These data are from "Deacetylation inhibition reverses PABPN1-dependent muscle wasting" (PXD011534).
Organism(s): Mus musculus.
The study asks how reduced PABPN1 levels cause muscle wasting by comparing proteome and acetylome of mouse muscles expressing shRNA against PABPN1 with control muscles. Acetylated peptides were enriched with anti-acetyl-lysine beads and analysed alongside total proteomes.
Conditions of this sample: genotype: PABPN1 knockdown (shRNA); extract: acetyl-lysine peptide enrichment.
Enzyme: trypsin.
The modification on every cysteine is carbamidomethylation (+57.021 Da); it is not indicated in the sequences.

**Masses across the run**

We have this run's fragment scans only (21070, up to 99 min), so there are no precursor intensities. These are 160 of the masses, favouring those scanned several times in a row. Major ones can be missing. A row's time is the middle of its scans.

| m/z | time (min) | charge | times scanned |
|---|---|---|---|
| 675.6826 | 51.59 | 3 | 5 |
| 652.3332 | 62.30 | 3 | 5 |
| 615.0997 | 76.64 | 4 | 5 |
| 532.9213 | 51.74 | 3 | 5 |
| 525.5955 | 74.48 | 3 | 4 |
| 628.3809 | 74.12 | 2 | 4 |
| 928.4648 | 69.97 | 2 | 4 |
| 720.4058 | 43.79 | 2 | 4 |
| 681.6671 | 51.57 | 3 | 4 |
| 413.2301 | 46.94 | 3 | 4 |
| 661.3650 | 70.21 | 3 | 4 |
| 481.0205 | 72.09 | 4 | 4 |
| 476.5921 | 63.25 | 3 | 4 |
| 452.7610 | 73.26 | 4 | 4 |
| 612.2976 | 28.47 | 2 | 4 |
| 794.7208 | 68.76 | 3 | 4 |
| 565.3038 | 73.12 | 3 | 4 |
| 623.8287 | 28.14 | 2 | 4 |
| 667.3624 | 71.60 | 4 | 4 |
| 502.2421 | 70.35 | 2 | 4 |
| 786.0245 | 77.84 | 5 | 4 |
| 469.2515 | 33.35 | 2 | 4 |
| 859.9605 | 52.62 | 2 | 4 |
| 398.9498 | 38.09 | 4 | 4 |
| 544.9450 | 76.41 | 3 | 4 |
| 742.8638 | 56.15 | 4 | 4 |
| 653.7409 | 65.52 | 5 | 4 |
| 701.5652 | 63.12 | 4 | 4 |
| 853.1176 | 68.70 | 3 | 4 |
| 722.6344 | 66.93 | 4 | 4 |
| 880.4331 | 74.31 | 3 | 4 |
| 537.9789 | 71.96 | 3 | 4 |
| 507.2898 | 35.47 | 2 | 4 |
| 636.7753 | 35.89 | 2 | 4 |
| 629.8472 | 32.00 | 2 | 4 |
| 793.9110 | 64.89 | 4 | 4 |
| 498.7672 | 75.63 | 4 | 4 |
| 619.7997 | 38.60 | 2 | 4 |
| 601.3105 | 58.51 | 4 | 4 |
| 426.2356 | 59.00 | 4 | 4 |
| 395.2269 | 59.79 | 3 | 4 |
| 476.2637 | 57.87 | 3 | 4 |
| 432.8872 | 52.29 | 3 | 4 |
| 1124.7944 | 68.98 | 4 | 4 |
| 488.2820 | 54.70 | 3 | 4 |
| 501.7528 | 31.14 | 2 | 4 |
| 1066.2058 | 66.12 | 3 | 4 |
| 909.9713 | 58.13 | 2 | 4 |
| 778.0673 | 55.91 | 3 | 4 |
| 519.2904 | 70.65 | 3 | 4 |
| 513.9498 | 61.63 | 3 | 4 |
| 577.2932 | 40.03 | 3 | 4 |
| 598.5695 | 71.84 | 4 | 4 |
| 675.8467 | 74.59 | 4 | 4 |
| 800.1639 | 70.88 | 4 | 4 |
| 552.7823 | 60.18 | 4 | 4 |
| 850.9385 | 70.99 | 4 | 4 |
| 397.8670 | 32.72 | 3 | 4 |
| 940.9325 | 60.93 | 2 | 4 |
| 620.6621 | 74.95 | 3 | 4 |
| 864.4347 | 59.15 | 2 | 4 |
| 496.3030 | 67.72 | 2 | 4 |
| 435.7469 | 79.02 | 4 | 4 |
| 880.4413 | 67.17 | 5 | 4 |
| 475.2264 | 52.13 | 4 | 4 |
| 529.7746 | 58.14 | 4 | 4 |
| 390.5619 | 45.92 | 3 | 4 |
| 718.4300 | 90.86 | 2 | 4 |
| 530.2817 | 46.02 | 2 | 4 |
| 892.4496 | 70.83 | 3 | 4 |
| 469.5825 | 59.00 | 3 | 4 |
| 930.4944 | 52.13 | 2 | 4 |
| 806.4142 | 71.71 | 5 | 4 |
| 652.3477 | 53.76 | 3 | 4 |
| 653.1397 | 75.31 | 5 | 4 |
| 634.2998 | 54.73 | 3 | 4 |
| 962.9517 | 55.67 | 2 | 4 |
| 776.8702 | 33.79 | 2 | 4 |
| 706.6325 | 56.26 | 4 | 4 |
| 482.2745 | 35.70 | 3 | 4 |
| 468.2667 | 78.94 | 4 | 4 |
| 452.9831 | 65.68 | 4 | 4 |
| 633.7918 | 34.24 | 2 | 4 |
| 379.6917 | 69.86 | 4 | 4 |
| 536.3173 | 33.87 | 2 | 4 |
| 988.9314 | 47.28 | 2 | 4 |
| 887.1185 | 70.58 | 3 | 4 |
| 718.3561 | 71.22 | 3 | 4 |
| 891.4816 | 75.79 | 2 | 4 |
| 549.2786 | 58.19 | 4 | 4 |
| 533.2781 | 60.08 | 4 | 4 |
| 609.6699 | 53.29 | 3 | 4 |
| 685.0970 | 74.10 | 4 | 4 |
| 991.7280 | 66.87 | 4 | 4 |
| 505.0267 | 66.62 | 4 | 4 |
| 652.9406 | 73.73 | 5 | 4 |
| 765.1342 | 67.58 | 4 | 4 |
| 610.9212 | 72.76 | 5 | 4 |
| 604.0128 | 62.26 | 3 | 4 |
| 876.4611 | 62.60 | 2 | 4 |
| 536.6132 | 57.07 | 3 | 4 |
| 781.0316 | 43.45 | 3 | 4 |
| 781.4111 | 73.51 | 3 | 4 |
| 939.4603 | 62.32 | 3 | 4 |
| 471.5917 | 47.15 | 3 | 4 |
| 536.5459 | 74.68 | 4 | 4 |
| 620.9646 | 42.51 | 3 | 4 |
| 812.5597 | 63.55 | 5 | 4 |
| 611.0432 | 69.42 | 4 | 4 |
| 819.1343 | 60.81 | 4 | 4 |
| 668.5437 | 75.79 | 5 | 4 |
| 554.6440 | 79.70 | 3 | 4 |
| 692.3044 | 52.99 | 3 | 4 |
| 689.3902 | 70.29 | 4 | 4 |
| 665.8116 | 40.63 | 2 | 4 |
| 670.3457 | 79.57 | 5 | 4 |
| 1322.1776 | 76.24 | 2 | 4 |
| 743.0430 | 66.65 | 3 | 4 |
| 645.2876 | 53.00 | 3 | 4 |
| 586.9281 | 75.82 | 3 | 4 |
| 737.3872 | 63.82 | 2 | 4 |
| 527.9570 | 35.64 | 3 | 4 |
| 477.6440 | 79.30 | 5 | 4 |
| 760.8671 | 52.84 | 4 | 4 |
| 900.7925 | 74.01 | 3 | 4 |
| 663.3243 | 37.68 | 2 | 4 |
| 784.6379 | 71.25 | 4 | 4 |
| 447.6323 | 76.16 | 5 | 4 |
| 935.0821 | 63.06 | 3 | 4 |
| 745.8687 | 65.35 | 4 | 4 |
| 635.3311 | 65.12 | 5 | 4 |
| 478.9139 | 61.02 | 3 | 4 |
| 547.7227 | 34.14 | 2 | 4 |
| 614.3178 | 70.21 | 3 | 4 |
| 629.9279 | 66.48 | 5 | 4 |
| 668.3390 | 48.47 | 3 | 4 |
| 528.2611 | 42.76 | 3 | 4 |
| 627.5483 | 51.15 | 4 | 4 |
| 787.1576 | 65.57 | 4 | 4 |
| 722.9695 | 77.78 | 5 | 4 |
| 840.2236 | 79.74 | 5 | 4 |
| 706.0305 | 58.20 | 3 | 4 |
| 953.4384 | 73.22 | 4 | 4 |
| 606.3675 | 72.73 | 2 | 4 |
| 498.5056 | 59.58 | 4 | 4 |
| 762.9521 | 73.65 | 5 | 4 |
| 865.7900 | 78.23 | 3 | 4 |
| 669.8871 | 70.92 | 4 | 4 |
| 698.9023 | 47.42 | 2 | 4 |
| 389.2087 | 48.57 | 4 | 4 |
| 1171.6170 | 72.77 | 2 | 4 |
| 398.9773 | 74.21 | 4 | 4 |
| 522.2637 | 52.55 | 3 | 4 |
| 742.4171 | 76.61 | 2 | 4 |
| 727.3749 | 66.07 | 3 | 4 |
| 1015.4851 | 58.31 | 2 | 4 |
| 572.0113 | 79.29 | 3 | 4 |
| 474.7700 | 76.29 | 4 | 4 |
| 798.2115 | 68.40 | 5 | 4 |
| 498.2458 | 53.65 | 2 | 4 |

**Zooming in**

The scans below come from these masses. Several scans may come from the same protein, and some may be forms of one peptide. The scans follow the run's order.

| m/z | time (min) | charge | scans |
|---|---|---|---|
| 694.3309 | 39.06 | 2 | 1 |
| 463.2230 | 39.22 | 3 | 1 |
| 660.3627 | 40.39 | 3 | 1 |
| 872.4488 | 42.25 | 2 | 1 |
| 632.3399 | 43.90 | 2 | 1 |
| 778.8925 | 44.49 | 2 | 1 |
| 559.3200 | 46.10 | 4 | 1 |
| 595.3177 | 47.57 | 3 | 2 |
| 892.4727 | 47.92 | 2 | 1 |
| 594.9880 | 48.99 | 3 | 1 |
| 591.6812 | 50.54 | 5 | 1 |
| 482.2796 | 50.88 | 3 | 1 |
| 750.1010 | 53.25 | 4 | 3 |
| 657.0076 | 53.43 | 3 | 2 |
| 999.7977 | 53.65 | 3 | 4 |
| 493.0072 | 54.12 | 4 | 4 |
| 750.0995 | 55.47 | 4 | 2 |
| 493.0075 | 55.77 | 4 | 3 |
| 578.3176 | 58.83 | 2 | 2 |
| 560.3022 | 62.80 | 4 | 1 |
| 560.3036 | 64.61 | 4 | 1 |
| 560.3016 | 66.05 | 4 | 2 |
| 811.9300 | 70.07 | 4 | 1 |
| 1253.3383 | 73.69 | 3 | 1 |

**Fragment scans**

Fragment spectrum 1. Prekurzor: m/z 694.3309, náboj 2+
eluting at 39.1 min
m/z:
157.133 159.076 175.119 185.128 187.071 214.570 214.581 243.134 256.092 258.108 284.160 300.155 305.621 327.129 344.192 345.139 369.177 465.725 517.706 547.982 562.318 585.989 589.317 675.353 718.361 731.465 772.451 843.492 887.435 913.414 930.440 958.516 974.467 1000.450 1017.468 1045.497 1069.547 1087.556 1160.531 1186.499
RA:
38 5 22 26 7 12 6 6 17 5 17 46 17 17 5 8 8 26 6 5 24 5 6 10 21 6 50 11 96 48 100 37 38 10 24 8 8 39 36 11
Candidate: IADASPDEGWK[Carbamyl]R
Probability: 90%
Other candidates: nothing close
From: Titin (Ttn, A2ASS6)
Annotation: 157.133 a2, 159.076 int(AS), 175.119 y1, 185.128 b2, 187.071 int(AD), 258.108 int(ADA), 300.155 b3, 345.139 int(ADAS), 465.725 y7²⁺, 589.317 y4, 718.361 y5, 913.414 y7-NH3, 930.440 y7, 1000.450 y8-NH3, 1017.468 y8, 1186.499 y10-NH3

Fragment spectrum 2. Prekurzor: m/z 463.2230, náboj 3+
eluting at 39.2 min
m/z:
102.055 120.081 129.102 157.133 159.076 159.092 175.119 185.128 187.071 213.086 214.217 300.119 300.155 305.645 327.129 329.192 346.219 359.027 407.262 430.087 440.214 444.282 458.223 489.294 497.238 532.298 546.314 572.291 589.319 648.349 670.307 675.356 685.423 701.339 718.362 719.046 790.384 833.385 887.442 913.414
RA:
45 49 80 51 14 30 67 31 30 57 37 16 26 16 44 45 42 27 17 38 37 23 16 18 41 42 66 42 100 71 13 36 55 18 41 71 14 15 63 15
The same neutral mass as scan 1, at another charge and at about the same time. The peaks in common include scan 1's b2, b3, y1, y4 and y5.
Candidate: IADASPDEGWK[Carbamyl]R
Probability: 90%
Other candidates: nothing close
From: Titin (Ttn, A2ASS6)
Annotation: 102.055 imm E, 157.133 a2, 159.076 int(AS), 159.092 imm W, 175.119 y1, 185.128 b2, 187.071 int(AD), 213.086 int(PD), 300.119 int(SPD), 300.155 b3, 329.192 y2-NH3, 346.219 y2, 440.214 b5-H2O, 458.223 b5, 532.298 y3, 572.291 y4-NH3, 589.319 y4, 670.307 b7, 701.339 y5-NH3, 718.362 y5, 833.385 y6, 913.414 y7-NH3

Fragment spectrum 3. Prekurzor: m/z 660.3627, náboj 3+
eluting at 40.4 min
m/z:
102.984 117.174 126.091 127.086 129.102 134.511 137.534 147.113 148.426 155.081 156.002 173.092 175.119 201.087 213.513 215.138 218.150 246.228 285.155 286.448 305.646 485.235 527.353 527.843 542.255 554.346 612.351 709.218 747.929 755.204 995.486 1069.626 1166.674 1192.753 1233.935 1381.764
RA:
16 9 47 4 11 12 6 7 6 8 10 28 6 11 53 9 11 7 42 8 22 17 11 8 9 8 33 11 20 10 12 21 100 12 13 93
Candidate: AENK[Acetyl]IGTGPPTESKPVIAK
Probability: 99%
Other candidates: nothing close
From: Titin (Ttn, A2ASS6)
Annotation: 126.091 imm K(ac)-NH3, 127.086 int(GP-CO), 129.102 y1-H2O, 147.113 y1, 155.081 int(GP), 173.092 a2, 201.087 b2, 218.150 y2, 285.155 int(NK[Acetyl]), 485.235 b4, 527.353 y5, 612.351 y12²⁺, 747.929 y15²⁺, 1069.626 y10, 1166.674 y11, 1381.764 y14

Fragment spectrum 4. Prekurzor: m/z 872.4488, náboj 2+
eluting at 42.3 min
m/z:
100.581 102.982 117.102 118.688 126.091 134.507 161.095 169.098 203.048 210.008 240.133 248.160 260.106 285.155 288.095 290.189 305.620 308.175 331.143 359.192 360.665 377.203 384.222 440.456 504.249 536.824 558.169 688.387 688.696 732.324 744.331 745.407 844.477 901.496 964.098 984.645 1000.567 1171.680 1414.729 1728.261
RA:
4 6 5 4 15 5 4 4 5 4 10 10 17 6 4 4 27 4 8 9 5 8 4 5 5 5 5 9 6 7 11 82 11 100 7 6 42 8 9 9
Candidate: VCAENK[Acetyl]VGVGPTIETK
Probability: 99%
Other candidates: nothing close
From: Titin (Ttn, A2ASS6)
Annotation: 126.091 imm K(ac)-NH3, 248.160 y2, 260.106 b2, 285.155 int(NK[Acetyl]), 331.143 b3, 359.192 y3-H2O, 377.203 y3, 384.222 int(NK[Acetyl]V), 688.387 y6, 744.331 b6, 745.407 y7, 844.477 y8, 901.496 y9, 1000.567 y10

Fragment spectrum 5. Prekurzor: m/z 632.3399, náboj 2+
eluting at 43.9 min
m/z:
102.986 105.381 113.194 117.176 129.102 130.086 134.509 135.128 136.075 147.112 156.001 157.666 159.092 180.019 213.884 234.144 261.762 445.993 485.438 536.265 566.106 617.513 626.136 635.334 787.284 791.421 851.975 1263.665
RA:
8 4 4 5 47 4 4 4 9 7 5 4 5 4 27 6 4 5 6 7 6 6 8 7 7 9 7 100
Candidate: KGTWGVVSAGSSK
Probability: 90%
Other candidates: nothing close
From: Titin (Ttn, A2ASS6)
Annotation: 129.102 y1-H2O, 130.086 y1-NH3, 147.112 y1, 159.092 imm W, 234.144 y2, 536.265 y6, 635.334 y7, 791.421 y9, 1263.665 precursor

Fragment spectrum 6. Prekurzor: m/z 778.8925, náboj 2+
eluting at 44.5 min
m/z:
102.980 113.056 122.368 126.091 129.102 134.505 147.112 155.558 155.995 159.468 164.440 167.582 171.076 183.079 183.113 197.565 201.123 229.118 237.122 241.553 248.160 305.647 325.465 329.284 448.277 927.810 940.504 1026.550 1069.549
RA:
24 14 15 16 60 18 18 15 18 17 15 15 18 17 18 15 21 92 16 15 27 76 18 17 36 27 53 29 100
Candidate: IDTSAESSK[Acetyl]FSLTK via the M+1 peak
Probability: 75%
Other candidates: nothing close
From: Titin (Ttn, A2ASS6), if the peptide is right
Annotation: 126.091 imm K(ac)-NH3, 129.102 y1-H2O, 147.112 y1, 201.123 a2, 229.118 b2, 248.160 y2, 448.277 y4

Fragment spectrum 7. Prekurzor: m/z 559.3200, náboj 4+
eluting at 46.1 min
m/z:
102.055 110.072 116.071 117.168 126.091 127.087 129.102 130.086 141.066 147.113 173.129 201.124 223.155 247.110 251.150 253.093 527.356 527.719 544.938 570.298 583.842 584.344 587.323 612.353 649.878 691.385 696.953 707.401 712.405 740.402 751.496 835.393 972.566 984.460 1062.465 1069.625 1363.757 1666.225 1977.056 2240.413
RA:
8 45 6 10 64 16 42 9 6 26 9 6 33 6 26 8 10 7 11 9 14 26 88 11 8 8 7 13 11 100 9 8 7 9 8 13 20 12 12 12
Compared with scan 3, this peptide measures about 255.18 Da heavier. The peaks in common include scan 3's y1, y5, y10 and y12²⁺. Shifted by that mass: that scan's b4 to 740.402 (b6 here).
Candidate: VRAENK[Acetyl]IGTGPPTESKPVIAK
Probability: 90%
Other candidates: nothing close
From: Titin (Ttn, A2ASS6)
Annotation: 102.055 imm E, 126.091 imm K(ac)-NH3, 129.102 y1-H2O, 130.086 y1-NH3, 147.113 y1, 201.124 y2-NH3, 527.356 y5, 570.298 b5, 583.842 y11²⁺, 612.353 y12²⁺, 691.385 y14²⁺, 712.405 y20³⁺, 740.402 b6, 972.566 y9, 1069.625 y10

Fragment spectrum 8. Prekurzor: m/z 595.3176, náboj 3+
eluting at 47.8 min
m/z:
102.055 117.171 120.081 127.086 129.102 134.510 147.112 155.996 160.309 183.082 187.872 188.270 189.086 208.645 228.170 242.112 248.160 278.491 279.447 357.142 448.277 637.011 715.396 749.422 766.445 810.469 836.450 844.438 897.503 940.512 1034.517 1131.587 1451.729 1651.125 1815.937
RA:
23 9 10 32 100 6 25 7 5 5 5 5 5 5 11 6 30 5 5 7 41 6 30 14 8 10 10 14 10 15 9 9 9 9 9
Candidate: VKIDTSAESSK[Acetyl]FSLTK via the M+1 peak
Probability: 90%
Other candidates: nothing close
From: Titin (Ttn, A2ASS6)
Annotation: 102.055 imm E, 120.081 imm F, 129.102 y1-H2O, 147.112 y1, 228.170 b2, 248.160 y2, 448.277 y4, 715.396 b7, 844.438 b8

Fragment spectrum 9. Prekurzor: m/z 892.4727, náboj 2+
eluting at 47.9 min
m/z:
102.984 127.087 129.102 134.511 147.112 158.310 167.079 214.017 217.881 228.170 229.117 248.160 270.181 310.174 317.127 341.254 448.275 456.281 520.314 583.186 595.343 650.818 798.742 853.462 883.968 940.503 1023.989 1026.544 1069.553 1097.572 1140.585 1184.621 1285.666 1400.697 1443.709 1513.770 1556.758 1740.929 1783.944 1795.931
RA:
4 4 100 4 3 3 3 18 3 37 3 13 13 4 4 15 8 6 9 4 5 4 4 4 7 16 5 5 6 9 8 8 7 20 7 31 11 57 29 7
Candidate: VKIDTSAESSK[Carbamyl]FSLTK
Probability: 90%
Other candidates: nothing close
From: Titin (Ttn, A2ASS6)
Annotation: 129.102 y1-H2O, 147.112 y1, 228.170 b2, 248.160 y2, 341.254 b3, 448.275 y4, 456.281 b4, 595.343 y5, 883.968 precursor-NH3²⁺, 940.503 y8, 1069.553 y9, 1140.585 y10, 1783.944 precursor

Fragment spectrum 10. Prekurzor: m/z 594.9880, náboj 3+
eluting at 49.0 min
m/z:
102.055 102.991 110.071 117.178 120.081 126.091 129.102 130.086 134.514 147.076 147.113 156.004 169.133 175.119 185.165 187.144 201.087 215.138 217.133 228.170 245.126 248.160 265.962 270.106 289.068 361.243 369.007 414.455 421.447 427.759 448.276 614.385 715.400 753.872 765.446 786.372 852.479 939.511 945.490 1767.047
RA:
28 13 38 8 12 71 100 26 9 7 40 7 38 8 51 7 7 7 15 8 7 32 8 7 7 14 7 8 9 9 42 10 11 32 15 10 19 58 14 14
Against scan 9, this peptide measures about 0.99 Da lighter. Recurring here: scan 9's b2, y1, y2 and y4. Moved by the same mass: that scan's y8 to 939.511.
Candidate: VKIDTSAESSK[Acetyl]FSLTK
Probability: 99%
Other candidates: nothing close
From: Titin (Ttn, A2ASS6)
Annotation: 102.055 imm E, 120.081 imm F, 126.091 imm K(ac)-NH3, 129.102 y1-H2O, 130.086 y1-NH3, 147.113 y1, 228.170 b2, 248.160 y2, 361.243 y3, 448.276 y4, 715.400 b7, 765.446 y6, 852.479 y7, 939.511 y8

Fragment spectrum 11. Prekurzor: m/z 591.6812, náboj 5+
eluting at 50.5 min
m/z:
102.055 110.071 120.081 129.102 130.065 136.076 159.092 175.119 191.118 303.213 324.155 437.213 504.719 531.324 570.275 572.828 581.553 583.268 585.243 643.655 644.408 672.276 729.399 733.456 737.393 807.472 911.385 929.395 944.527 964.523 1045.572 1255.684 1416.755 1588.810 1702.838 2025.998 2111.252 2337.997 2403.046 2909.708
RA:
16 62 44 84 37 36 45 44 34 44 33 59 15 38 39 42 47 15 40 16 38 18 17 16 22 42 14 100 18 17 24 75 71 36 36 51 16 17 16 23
Candidate: TSCHVSWAPPENDGGSQVTHYIVEKR
Probability: 99%
Other candidates: nothing close
From: Titin (Ttn, A2ASS6)
Annotation: 102.055 imm E, 110.071 imm H, 136.076 imm Y, 159.092 imm W, 175.119 y1, 303.213 y2, 324.155 int(PPE), 504.719 b9-H2O²⁺, 531.324 y4, 572.828 y9²⁺, 585.243 b5, 643.655 y17³⁺, 644.408 y5, 672.276 b6, 737.393 y13²⁺, 807.472 y6, 911.385 b8-H2O, 929.395 b8, 944.527 y7, 1045.572 y8, 1255.684 y10-NH3, 1416.755 y12, 1588.810 y14, 1702.838 y15, 2025.998 y18

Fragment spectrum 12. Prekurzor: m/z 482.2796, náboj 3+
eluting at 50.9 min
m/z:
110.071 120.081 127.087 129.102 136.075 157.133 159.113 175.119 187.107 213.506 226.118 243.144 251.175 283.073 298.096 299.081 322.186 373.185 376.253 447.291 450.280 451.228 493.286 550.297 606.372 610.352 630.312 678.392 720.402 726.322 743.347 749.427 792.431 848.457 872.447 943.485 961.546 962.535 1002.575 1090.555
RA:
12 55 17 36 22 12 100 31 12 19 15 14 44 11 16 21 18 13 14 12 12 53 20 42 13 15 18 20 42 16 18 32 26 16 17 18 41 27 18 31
Candidate: VNKTPIADLK[Carbamyl]FR
Probability: 85%
Other candidates: nothing close
From: Titin (Ttn, A2ASS6)
Annotation: 120.081 imm F, 175.119 y1, 322.186 y2, 493.286 y3, 606.372 y4, 792.431 y6, 1002.575 y8

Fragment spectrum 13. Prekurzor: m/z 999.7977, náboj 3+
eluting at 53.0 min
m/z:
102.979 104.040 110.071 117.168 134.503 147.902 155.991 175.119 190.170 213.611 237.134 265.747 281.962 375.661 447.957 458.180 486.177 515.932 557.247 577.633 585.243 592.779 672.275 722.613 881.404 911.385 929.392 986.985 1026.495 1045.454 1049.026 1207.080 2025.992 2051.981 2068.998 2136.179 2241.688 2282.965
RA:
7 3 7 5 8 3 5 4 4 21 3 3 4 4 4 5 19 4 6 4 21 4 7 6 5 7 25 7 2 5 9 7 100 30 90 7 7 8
Candidate: TSCHVSWAPPEN[Deamidated]DGGSQVTHYIVEK[Acetyl]R
Probability: 45%
Other candidates: TSCHVSWAPPENDGGSQ[Deamidated]VTHYIVEK[Acetyl]R [10%]
From: Titin (Ttn, A2ASS6), if the peptide is right
Annotation for the leading candidate: 110.071 imm H, 175.119 y1, 237.134 int(HV), 458.180 a4, 486.177 b4, 557.247 a5, 585.243 b5, 672.275 b6, 911.385 b8-H2O, 929.392 b8, 1026.495 y18-NH3²⁺, 1207.080 y21²⁺, 2051.981 y18-NH3, 2068.998 y18

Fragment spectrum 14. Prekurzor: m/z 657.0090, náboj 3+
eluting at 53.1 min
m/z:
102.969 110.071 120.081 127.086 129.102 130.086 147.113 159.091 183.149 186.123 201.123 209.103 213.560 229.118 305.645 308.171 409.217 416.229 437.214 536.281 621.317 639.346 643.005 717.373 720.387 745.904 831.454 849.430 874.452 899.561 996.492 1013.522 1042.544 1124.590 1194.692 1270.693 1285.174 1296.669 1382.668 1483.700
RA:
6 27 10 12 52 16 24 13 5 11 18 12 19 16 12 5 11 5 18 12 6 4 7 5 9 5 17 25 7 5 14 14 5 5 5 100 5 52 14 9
Candidate: VEAHVYGK[Acetyl]PNPICKWK via the M+1 peak
Probability: 90%
Other candidates: nothing close
From: Titin (Ttn, A2ASS6)
Annotation: 110.071 imm H, 129.102 y1-H2O, 130.086 y1-NH3, 147.113 y1, 159.091 imm W, 201.123 a2, 229.118 b2, 308.171 int(AHV), 409.217 a4, 416.229 y6²⁺, 437.214 b4, 536.281 b5, 621.317 y4, 717.373 y5-NH3, 831.454 y6, 1042.544 y8

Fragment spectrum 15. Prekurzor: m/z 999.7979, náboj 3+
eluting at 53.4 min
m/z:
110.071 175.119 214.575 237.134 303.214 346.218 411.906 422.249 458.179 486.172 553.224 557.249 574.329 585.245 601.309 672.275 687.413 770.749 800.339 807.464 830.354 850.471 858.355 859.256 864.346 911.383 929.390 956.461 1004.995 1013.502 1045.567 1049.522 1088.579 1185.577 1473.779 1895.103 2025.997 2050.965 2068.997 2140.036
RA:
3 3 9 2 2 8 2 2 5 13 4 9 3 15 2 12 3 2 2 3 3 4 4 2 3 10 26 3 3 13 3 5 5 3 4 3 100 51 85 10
Candidate: TSCHVSWAPPENDGGSQVTHYIVEK[Carbamyl]R
Probability: 35%
Other candidates: nothing close
From: Titin (Ttn, A2ASS6), if the peptide is right
Annotation: 110.071 imm H, 175.119 y1, 237.134 int(HV), 346.218 y2, 458.179 a4, 486.172 b4, 553.224 int(PPEND), 557.249 a5, 574.329 y4, 585.245 b5, 672.275 b6, 687.413 y5, 830.354 a7, 850.471 y6, 858.355 b7, 911.383 b8-H2O, 929.390 b8, 1088.579 y8, 2068.997 y18, 2140.036 y19

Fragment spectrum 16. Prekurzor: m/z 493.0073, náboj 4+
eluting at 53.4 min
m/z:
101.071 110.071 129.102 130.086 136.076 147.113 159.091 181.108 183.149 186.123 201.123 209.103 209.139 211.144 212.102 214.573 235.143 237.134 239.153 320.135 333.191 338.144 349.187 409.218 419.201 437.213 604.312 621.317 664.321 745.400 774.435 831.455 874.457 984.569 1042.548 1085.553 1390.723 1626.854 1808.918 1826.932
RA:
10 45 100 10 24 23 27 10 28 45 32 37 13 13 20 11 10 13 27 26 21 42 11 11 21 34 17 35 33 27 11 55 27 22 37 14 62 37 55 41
Candidate: no confident match

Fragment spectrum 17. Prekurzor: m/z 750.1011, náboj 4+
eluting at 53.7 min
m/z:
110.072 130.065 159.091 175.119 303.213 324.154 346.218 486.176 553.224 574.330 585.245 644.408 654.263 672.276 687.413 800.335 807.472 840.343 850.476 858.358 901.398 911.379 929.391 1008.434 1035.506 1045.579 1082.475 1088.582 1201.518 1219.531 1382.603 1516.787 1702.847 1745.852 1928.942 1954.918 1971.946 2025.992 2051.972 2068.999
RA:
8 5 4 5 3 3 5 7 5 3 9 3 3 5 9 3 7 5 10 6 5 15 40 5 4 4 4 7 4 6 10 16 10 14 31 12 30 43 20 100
Against scan 11, this peptide measures about 43.01 Da heavier. The peaks in common include that scan's b5, b6, b8 and y1. Shifted by that mass: that scan's y2 to 346.218, y4 to 574.330, y5 to 687.413, y6 to 850.476, y8 to 1088.582.
Candidate: TSCHVSWAPPENDGGSQVTHYIVEK[Carbamyl]R
Probability: 85%
Other candidates: nothing close
From: Titin (Ttn, A2ASS6)
Annotation: 110.072 imm H, 159.091 y3³⁺, 175.119 y1, 324.154 int(PPE), 346.218 y2, 486.176 b4, 553.224 int(PPEND), 574.330 y4, 585.245 b5, 654.263 b6-H2O, 672.276 b6, 687.413 y5, 840.343 b7-H2O, 850.476 y6, 858.358 b7, 901.398 a8, 911.379 b8-H2O, 929.391 b8, 1008.434 b9-H2O, 1088.582 y8, 1516.787 y13, 1745.852 y15, 1954.918 y17-NH3, 1971.946 y17, 2051.972 y18-NH3, 2068.999 y18

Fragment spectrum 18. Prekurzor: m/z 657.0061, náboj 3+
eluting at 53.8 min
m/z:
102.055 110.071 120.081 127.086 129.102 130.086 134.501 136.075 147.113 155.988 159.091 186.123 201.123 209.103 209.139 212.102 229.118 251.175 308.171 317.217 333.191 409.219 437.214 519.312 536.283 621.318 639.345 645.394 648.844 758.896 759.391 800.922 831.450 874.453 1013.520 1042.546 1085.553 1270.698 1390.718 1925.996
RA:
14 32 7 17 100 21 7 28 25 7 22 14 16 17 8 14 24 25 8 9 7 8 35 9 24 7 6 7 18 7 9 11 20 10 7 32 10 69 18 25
Candidate: VEAHVYGK[Acetyl]PNPICKWK via the M+1 peak
Probability: 99%
Other candidates: nothing close
From: Titin (Ttn, A2ASS6)
Annotation: 102.055 imm E, 110.071 imm H, 129.102 y1-H2O, 130.086 y1-NH3, 136.075 imm Y, 147.113 y1, 159.091 imm W, 201.123 a2, 229.118 b2, 308.171 int(AHV), 333.191 y2, 409.219 a4, 437.214 b4, 536.283 b5, 621.318 y4, 831.450 y6, 1042.546 y8

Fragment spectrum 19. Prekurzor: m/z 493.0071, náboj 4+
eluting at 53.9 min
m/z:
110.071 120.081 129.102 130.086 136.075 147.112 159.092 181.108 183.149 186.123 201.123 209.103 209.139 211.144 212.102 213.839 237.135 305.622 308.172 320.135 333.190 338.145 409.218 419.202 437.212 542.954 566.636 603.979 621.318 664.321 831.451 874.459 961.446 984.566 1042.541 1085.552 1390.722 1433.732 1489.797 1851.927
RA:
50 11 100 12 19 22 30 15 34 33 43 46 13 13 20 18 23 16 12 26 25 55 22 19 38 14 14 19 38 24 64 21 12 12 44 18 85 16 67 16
Candidate: no peptide assigned

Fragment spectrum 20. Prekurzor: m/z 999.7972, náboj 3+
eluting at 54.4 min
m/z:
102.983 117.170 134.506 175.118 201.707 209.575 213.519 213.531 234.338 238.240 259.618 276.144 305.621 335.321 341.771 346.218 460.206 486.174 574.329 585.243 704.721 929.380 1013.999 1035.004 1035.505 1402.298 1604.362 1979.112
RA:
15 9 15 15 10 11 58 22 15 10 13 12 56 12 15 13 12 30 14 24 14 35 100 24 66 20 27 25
Candidate: TSCHVSWAPPENDGGSQVTHYIVEK[Carbamyl]R
Probability: 40%
Other candidates: nothing close
From: Titin (Ttn, A2ASS6), if the peptide is right
Annotation: 175.118 y1, 346.218 y2, 486.174 b4, 574.329 y4, 585.243 b5, 929.380 b8, 1035.004 y18²⁺

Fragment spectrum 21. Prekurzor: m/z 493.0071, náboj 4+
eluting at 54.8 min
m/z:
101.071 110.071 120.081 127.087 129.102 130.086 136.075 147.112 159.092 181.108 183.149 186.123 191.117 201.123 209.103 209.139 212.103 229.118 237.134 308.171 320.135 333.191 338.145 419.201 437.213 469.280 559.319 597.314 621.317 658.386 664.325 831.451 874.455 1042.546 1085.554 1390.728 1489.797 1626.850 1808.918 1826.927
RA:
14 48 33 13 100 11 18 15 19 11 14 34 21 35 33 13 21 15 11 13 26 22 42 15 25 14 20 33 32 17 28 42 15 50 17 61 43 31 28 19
Candidate: VEAHVYGK[Acetyl]PNPICKWK via the M+1 peak
Probability: 90%
Other candidates: nothing close
From: Titin (Ttn, A2ASS6)
Annotation: 110.071 imm H, 129.102 y1-H2O, 130.086 y1-NH3, 136.075 imm Y, 147.112 y1, 159.092 imm W, 201.123 a2, 229.118 b2, 308.171 int(AHV), 320.135 int(EAH-H2O), 333.191 y2, 338.145 int(EAH), 419.201 b4-H2O, 437.213 b4, 621.317 y4, 831.451 y6, 1042.546 y8

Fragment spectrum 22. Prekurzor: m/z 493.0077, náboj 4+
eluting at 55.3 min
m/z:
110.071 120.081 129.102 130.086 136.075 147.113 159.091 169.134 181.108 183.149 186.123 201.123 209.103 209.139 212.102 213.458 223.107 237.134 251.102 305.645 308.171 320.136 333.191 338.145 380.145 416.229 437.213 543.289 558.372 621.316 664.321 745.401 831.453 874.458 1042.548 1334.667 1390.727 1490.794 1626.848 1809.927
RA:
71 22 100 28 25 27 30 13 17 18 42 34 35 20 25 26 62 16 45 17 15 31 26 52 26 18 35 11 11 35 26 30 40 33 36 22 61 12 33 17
Candidate: none found

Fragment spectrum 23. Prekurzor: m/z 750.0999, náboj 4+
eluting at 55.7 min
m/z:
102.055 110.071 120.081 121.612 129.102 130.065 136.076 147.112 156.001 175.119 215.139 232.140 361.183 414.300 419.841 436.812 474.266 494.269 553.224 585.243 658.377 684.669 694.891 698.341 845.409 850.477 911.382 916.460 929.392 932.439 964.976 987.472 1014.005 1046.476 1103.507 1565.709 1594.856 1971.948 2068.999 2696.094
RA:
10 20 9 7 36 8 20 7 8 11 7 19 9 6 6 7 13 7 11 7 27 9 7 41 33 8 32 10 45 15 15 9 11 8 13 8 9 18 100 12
Candidate: TSCHVSWAPPENDGGSQVTHYIVEK[Carbamyl]R
Probability: 25%
Other candidates: nothing close
From: Titin (Ttn, A2ASS6), if the peptide is right
Annotation: 102.055 imm E, 110.071 imm H, 136.076 imm Y, 175.119 y1, 494.269 y7²⁺, 553.224 int(PPEND), 585.243 b5, 850.477 y6, 911.382 b8-H2O, 929.392 b8, 1971.948 y17, 2068.999 y18

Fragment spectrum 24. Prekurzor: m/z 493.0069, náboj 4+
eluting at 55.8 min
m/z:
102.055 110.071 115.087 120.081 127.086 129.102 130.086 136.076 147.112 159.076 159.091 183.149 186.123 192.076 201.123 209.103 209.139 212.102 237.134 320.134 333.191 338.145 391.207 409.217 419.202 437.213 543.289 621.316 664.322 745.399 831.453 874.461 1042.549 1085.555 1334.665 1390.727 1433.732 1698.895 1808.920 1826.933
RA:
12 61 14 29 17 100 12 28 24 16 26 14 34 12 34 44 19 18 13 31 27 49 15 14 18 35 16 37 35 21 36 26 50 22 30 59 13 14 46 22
Candidate: VEAHVYGK[Acetyl]PNPICKWK via the M+1 peak
Probability: 90%
Other candidates: nothing close
From: Titin (Ttn, A2ASS6)
Annotation: 102.055 imm E, 110.071 imm H, 129.102 y1-H2O, 130.086 y1-NH3, 136.076 imm Y, 147.112 y1, 159.091 imm W, 201.123 a2, 320.134 int(EAH-H2O), 333.191 y2, 338.145 int(EAH), 409.217 a4, 419.202 b4-H2O, 437.213 b4, 621.316 y4, 831.453 y6, 1042.549 y8

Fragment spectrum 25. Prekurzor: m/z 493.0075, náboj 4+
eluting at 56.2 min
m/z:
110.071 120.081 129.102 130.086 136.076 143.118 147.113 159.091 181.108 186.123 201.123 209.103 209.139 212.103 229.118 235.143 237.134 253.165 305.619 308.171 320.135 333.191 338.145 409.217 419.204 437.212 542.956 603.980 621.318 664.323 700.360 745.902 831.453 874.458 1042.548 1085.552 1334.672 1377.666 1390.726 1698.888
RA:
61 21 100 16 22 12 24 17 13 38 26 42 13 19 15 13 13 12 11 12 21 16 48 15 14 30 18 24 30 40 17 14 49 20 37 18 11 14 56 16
Candidate: VEAHVYGK[Carbamyl]PNPICKWK
Probability: 20%
Other candidates: VEAHVYGKPNPICK[Carbamyl]WK [15%]
From: Titin (Ttn, A2ASS6), if the peptide is right
Annotation for the leading candidate: 110.071 imm H, 129.102 y1-H2O, 130.086 y1-NH3, 136.076 imm Y, 147.113 y1, 159.091 imm W, 201.123 a2, 229.118 b2, 308.171 int(AHV), 320.135 int(EAH-H2O), 333.191 y2, 338.145 int(EAH), 409.217 a4, 419.204 b4-H2O, 437.212 b4, 621.318 y4, 831.453 y6, 1042.548 y8

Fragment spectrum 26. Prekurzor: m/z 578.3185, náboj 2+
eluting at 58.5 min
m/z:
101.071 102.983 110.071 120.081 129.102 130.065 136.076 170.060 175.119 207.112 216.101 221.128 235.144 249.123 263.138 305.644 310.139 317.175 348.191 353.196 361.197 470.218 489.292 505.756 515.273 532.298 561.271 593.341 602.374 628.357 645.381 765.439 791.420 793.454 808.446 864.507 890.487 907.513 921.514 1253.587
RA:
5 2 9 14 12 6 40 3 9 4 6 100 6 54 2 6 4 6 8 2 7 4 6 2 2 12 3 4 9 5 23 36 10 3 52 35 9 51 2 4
Candidate: TFVYLK[Carbamyl]WR
Probability: 90%
Other candidates: nothing close
From: Titin (Ttn, A2ASS6)
Annotation: 120.081 imm F, 136.076 imm Y, 175.119 y1, 221.128 a2, 235.144 int(VY-CO), 249.123 b2, 263.138 int(VY), 348.191 b3, 361.197 y2, 515.273 y3-NH3, 532.298 y3, 628.357 y4-NH3, 645.381 y4, 791.420 y5-NH3, 808.446 y5, 890.487 y6-NH3, 907.513 y6

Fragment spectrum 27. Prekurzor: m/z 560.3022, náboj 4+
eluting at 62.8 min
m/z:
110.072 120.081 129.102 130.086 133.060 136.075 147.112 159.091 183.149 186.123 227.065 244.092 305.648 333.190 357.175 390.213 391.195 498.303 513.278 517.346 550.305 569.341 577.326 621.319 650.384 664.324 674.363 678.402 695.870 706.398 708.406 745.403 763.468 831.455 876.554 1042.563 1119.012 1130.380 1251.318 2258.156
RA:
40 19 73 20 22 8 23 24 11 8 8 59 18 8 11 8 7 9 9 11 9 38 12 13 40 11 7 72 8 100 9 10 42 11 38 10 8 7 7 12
Candidate: LRVEAHVYGK[Acetyl]PNPICKWK via the M+1 peak
Probability: 95%
Other candidates: nothing close
From: Titin (Ttn, A2ASS6)
Annotation: 110.072 imm H, 129.102 y1-H2O, 130.086 y1-NH3, 136.075 imm Y, 147.112 y1, 159.091 imm W, 333.190 y2, 391.195 int(YGK[Acetyl]), 498.303 b4, 513.278 b9²⁺, 569.341 b5, 621.319 y4, 678.402 a6, 706.398 b6, 831.455 y6, 1042.563 y8

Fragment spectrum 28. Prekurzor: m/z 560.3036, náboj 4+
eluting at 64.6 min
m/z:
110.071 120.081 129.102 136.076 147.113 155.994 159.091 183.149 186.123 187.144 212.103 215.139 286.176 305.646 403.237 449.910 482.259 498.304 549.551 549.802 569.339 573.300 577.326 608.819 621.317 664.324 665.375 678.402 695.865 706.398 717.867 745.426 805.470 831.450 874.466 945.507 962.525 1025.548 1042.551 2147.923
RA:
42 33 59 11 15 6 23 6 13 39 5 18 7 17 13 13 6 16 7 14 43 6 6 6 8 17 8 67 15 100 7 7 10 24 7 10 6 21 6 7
Candidate: LRVEAHVYGK[Carbamyl]PNPICKWK
Probability: 65%
Other candidates: LRVEAHVYGKPNPICK[Carbamyl]WK [20%]
From: Titin (Ttn, A2ASS6)
Annotation for the leading candidate: 110.071 imm H, 129.102 y1-H2O, 136.076 imm Y, 147.113 y1, 159.091 imm W, 212.103 int(PN), 403.237 b7²⁺, 498.304 b4, 569.339 b5, 621.317 y4, 678.402 a6, 695.865 b12-NH3²⁺, 706.398 b6, 805.470 b7, 831.450 y6, 945.507 y7, 1025.548 b9, 1042.551 y8

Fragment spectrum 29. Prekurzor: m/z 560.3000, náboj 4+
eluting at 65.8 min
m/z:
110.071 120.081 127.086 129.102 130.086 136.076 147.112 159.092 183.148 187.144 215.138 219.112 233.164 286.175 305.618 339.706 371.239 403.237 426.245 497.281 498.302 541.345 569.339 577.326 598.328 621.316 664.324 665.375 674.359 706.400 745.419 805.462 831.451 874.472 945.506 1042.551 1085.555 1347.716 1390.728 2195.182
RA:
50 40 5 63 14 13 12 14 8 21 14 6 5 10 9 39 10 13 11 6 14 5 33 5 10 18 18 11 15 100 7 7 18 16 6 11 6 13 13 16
Candidate: LRVEAHVYGK[Acetyl]PNPICKWK via the M+1 peak
Probability: 85%
Other candidates: nothing close
From: Titin (Ttn, A2ASS6)
Annotation: 110.071 imm H, 127.086 b2-NH3²⁺, 129.102 y1-H2O, 130.086 y1-NH3, 136.076 imm Y, 147.112 y1, 159.092 imm W, 403.237 b7²⁺, 498.302 b4, 541.345 a5, 569.339 b5, 598.328 b10²⁺, 621.316 y4, 706.400 b6, 805.462 b7, 831.451 y6, 945.506 y7, 1042.551 y8

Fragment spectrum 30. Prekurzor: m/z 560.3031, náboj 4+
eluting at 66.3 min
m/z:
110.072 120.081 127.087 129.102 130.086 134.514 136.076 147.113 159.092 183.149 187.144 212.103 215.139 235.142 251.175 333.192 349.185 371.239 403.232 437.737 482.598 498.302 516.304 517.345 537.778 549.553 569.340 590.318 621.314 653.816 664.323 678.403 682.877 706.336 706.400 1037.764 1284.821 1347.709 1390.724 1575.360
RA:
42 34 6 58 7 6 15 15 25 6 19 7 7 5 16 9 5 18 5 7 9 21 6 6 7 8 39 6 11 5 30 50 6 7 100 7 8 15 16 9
Candidate: LRVEAHVYGKPNPICK[Acetyl]WK via the M+1 peak
Probability: 55%
Other candidates: LRVEAHVYGK[Acetyl]PNPICKWK via the M+1 peak [35%]
From: Titin (Ttn, A2ASS6)
Annotation for the leading candidate: 110.072 imm H, 127.087 b2-NH3²⁺, 129.102 y1-H2O, 130.086 y1-NH3, 136.076 imm Y, 147.113 y1, 159.092 imm W, 212.103 int(PN), 333.192 y2, 349.185 int(YGK), 403.232 b7²⁺, 498.302 b4, 569.340 b5, 678.403 a6, 682.877 b12²⁺, 706.400 b6, 1347.709 b12-NH3

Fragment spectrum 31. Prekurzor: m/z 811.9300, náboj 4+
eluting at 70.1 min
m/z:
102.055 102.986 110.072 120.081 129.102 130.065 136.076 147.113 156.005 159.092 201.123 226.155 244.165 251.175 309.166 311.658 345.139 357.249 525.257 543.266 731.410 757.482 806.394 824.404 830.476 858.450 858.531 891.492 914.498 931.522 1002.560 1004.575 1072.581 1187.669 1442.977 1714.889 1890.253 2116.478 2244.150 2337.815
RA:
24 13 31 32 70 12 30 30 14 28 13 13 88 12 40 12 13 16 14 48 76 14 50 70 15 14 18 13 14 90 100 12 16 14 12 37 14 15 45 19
Candidate: HK[Carbamyl]FSPPSPPGKPVVTDITENAATVSWTLPK
Probability: 30%
Other candidates: [Carbamyl]-HKFSPPSPPGKPVVTDITENAATVSWTLPK [5%]
From: Titin (Ttn, A2ASS6), if the peptide is right
Annotation for the leading candidate: 102.055 imm E, 110.072 imm H, 120.081 imm F, 129.102 y1-H2O, 147.113 y1, 159.092 imm W, 201.123 int(VT), 226.155 y2-H2O, 244.165 y2, 309.166 b2, 311.658 b5-H2O²⁺, 345.139 int(TEN), 357.249 y3, 525.257 b4-H2O, 543.266 b4, 731.410 y6, 806.394 b7-H2O, 824.404 b7, 830.476 y7, 914.498 b17²⁺, 931.522 y8, 1002.560 y9, 1714.889 b16

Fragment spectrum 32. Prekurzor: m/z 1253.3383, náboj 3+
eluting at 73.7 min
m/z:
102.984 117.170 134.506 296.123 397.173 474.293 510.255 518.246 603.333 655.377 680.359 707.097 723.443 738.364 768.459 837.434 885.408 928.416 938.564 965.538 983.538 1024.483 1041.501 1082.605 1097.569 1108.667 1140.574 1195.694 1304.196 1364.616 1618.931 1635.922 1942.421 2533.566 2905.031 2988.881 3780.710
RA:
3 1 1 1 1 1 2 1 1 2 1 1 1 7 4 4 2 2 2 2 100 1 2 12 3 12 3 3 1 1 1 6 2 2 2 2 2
Candidate: VKAENIIGLGLPDTTIPIECQ[Deamidated]EK[Acetyl]LVPPSVELDVK
Probability: 50%
Other candidates: VKAENIIGLGLPDTTIPIECQEK[Acetyl]LVPPSVELDVK via the M+1 peak [40%]
From: Titin (Ttn, A2ASS6)
Annotation for the leading candidate: 474.293 y4, 510.255 int(PPSVE), 603.333 y5, 655.377 b6, 768.459 b7, 938.564 b9, 983.538 y9, 1082.605 y10, 1108.667 b11, 1195.694 y11, 1635.922 b16

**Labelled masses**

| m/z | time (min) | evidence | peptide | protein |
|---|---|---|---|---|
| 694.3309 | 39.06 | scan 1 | IADASPDEGWK[Carbamyl]R | Ttn |
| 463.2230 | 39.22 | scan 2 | IADASPDEGWK[Carbamyl]R | Ttn |
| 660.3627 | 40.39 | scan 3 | AENK[Acetyl]IGTGPPTESKPVIAK | Ttn |
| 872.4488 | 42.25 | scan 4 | VCAENK[Acetyl]VGVGPTIETK | Ttn |
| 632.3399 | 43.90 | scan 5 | KGTWGVVSAGSSK | Ttn |
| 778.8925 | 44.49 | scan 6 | IDTSAESSK[Acetyl]FSLTK via the M+1 peak (uncertain) | Ttn, if the peptide is right |
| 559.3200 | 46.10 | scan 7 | VRAENK[Acetyl]IGTGPPTESKPVIAK | Ttn |
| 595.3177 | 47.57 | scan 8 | VKIDTSAESSK[Acetyl]FSLTK via the M+1 peak | Ttn |
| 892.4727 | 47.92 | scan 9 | VKIDTSAESSK[Carbamyl]FSLTK | Ttn |
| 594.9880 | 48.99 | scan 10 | VKIDTSAESSK[Acetyl]FSLTK | Ttn |
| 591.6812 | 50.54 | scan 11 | TSCHVSWAPPENDGGSQVTHYIVEKR | Ttn |
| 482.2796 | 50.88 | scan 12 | VNKTPIADLK[Carbamyl]FR | Ttn |
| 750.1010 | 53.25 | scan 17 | TSCHVSWAPPENDGGSQVTHYIVEK[Carbamyl]R | Ttn |
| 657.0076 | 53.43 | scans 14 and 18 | VEAHVYGK[Acetyl]PNPICKWK via the M+1 peak | Ttn |
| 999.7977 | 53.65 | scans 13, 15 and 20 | TSCHVSWAPPEN[Deamidated]DGGSQVTHYIVEK[Acetyl]R (only a guess) | Ttn, if the peptide is right |
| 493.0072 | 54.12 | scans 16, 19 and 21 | VEAHVYGK[Acetyl]PNPICKWK via the M+1 peak | Ttn |
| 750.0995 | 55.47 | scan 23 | TSCHVSWAPPENDGGSQVTHYIVEK[Carbamyl]R (only a guess) | Ttn, if the peptide is right |
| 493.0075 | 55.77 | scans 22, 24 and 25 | VEAHVYGK[Acetyl]PNPICKWK via the M+1 peak | Ttn |
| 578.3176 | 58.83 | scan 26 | TFVYLK[Carbamyl]WR | Ttn |
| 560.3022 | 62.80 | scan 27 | LRVEAHVYGK[Acetyl]PNPICKWK via the M+1 peak | Ttn |
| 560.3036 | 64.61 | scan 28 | LRVEAHVYGK[Carbamyl]PNPICKWK (site uncertain) | Ttn |
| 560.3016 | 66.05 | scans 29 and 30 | LRVEAHVYGK[Acetyl]PNPICKWK via the M+1 peak | Ttn |
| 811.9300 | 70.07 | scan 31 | HK[Carbamyl]FSPPSPPGKPVVTDITENAATVSWTLPK (only a guess) | Ttn, if the peptide is right |
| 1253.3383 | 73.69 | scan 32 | VKAENIIGLGLPDTTIPIECQ[Deamidated]EK[Acetyl]LVPPSVELDVK (uncertain) | Ttn |

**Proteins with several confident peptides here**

- Scans 1, 2, 3, 4, 5, 7, 8, 9, 10, 11, 12, 14, 17, 18, 21, 24, 26, 27, 28, 29, 30 and 32: 12 peptides of Titin (Ttn, A2ASS6). These scans cover residues 19271-19304, 19437-19449, 19541-19552, 19863-19878, 19904-19911, 20039-20054, 20159-20179, 20328-20339, 20502-20527 and 20705-20722 of its 35213 residues. Scans 6, 13, 15, 20, 23, 25 and 31 may belong here too.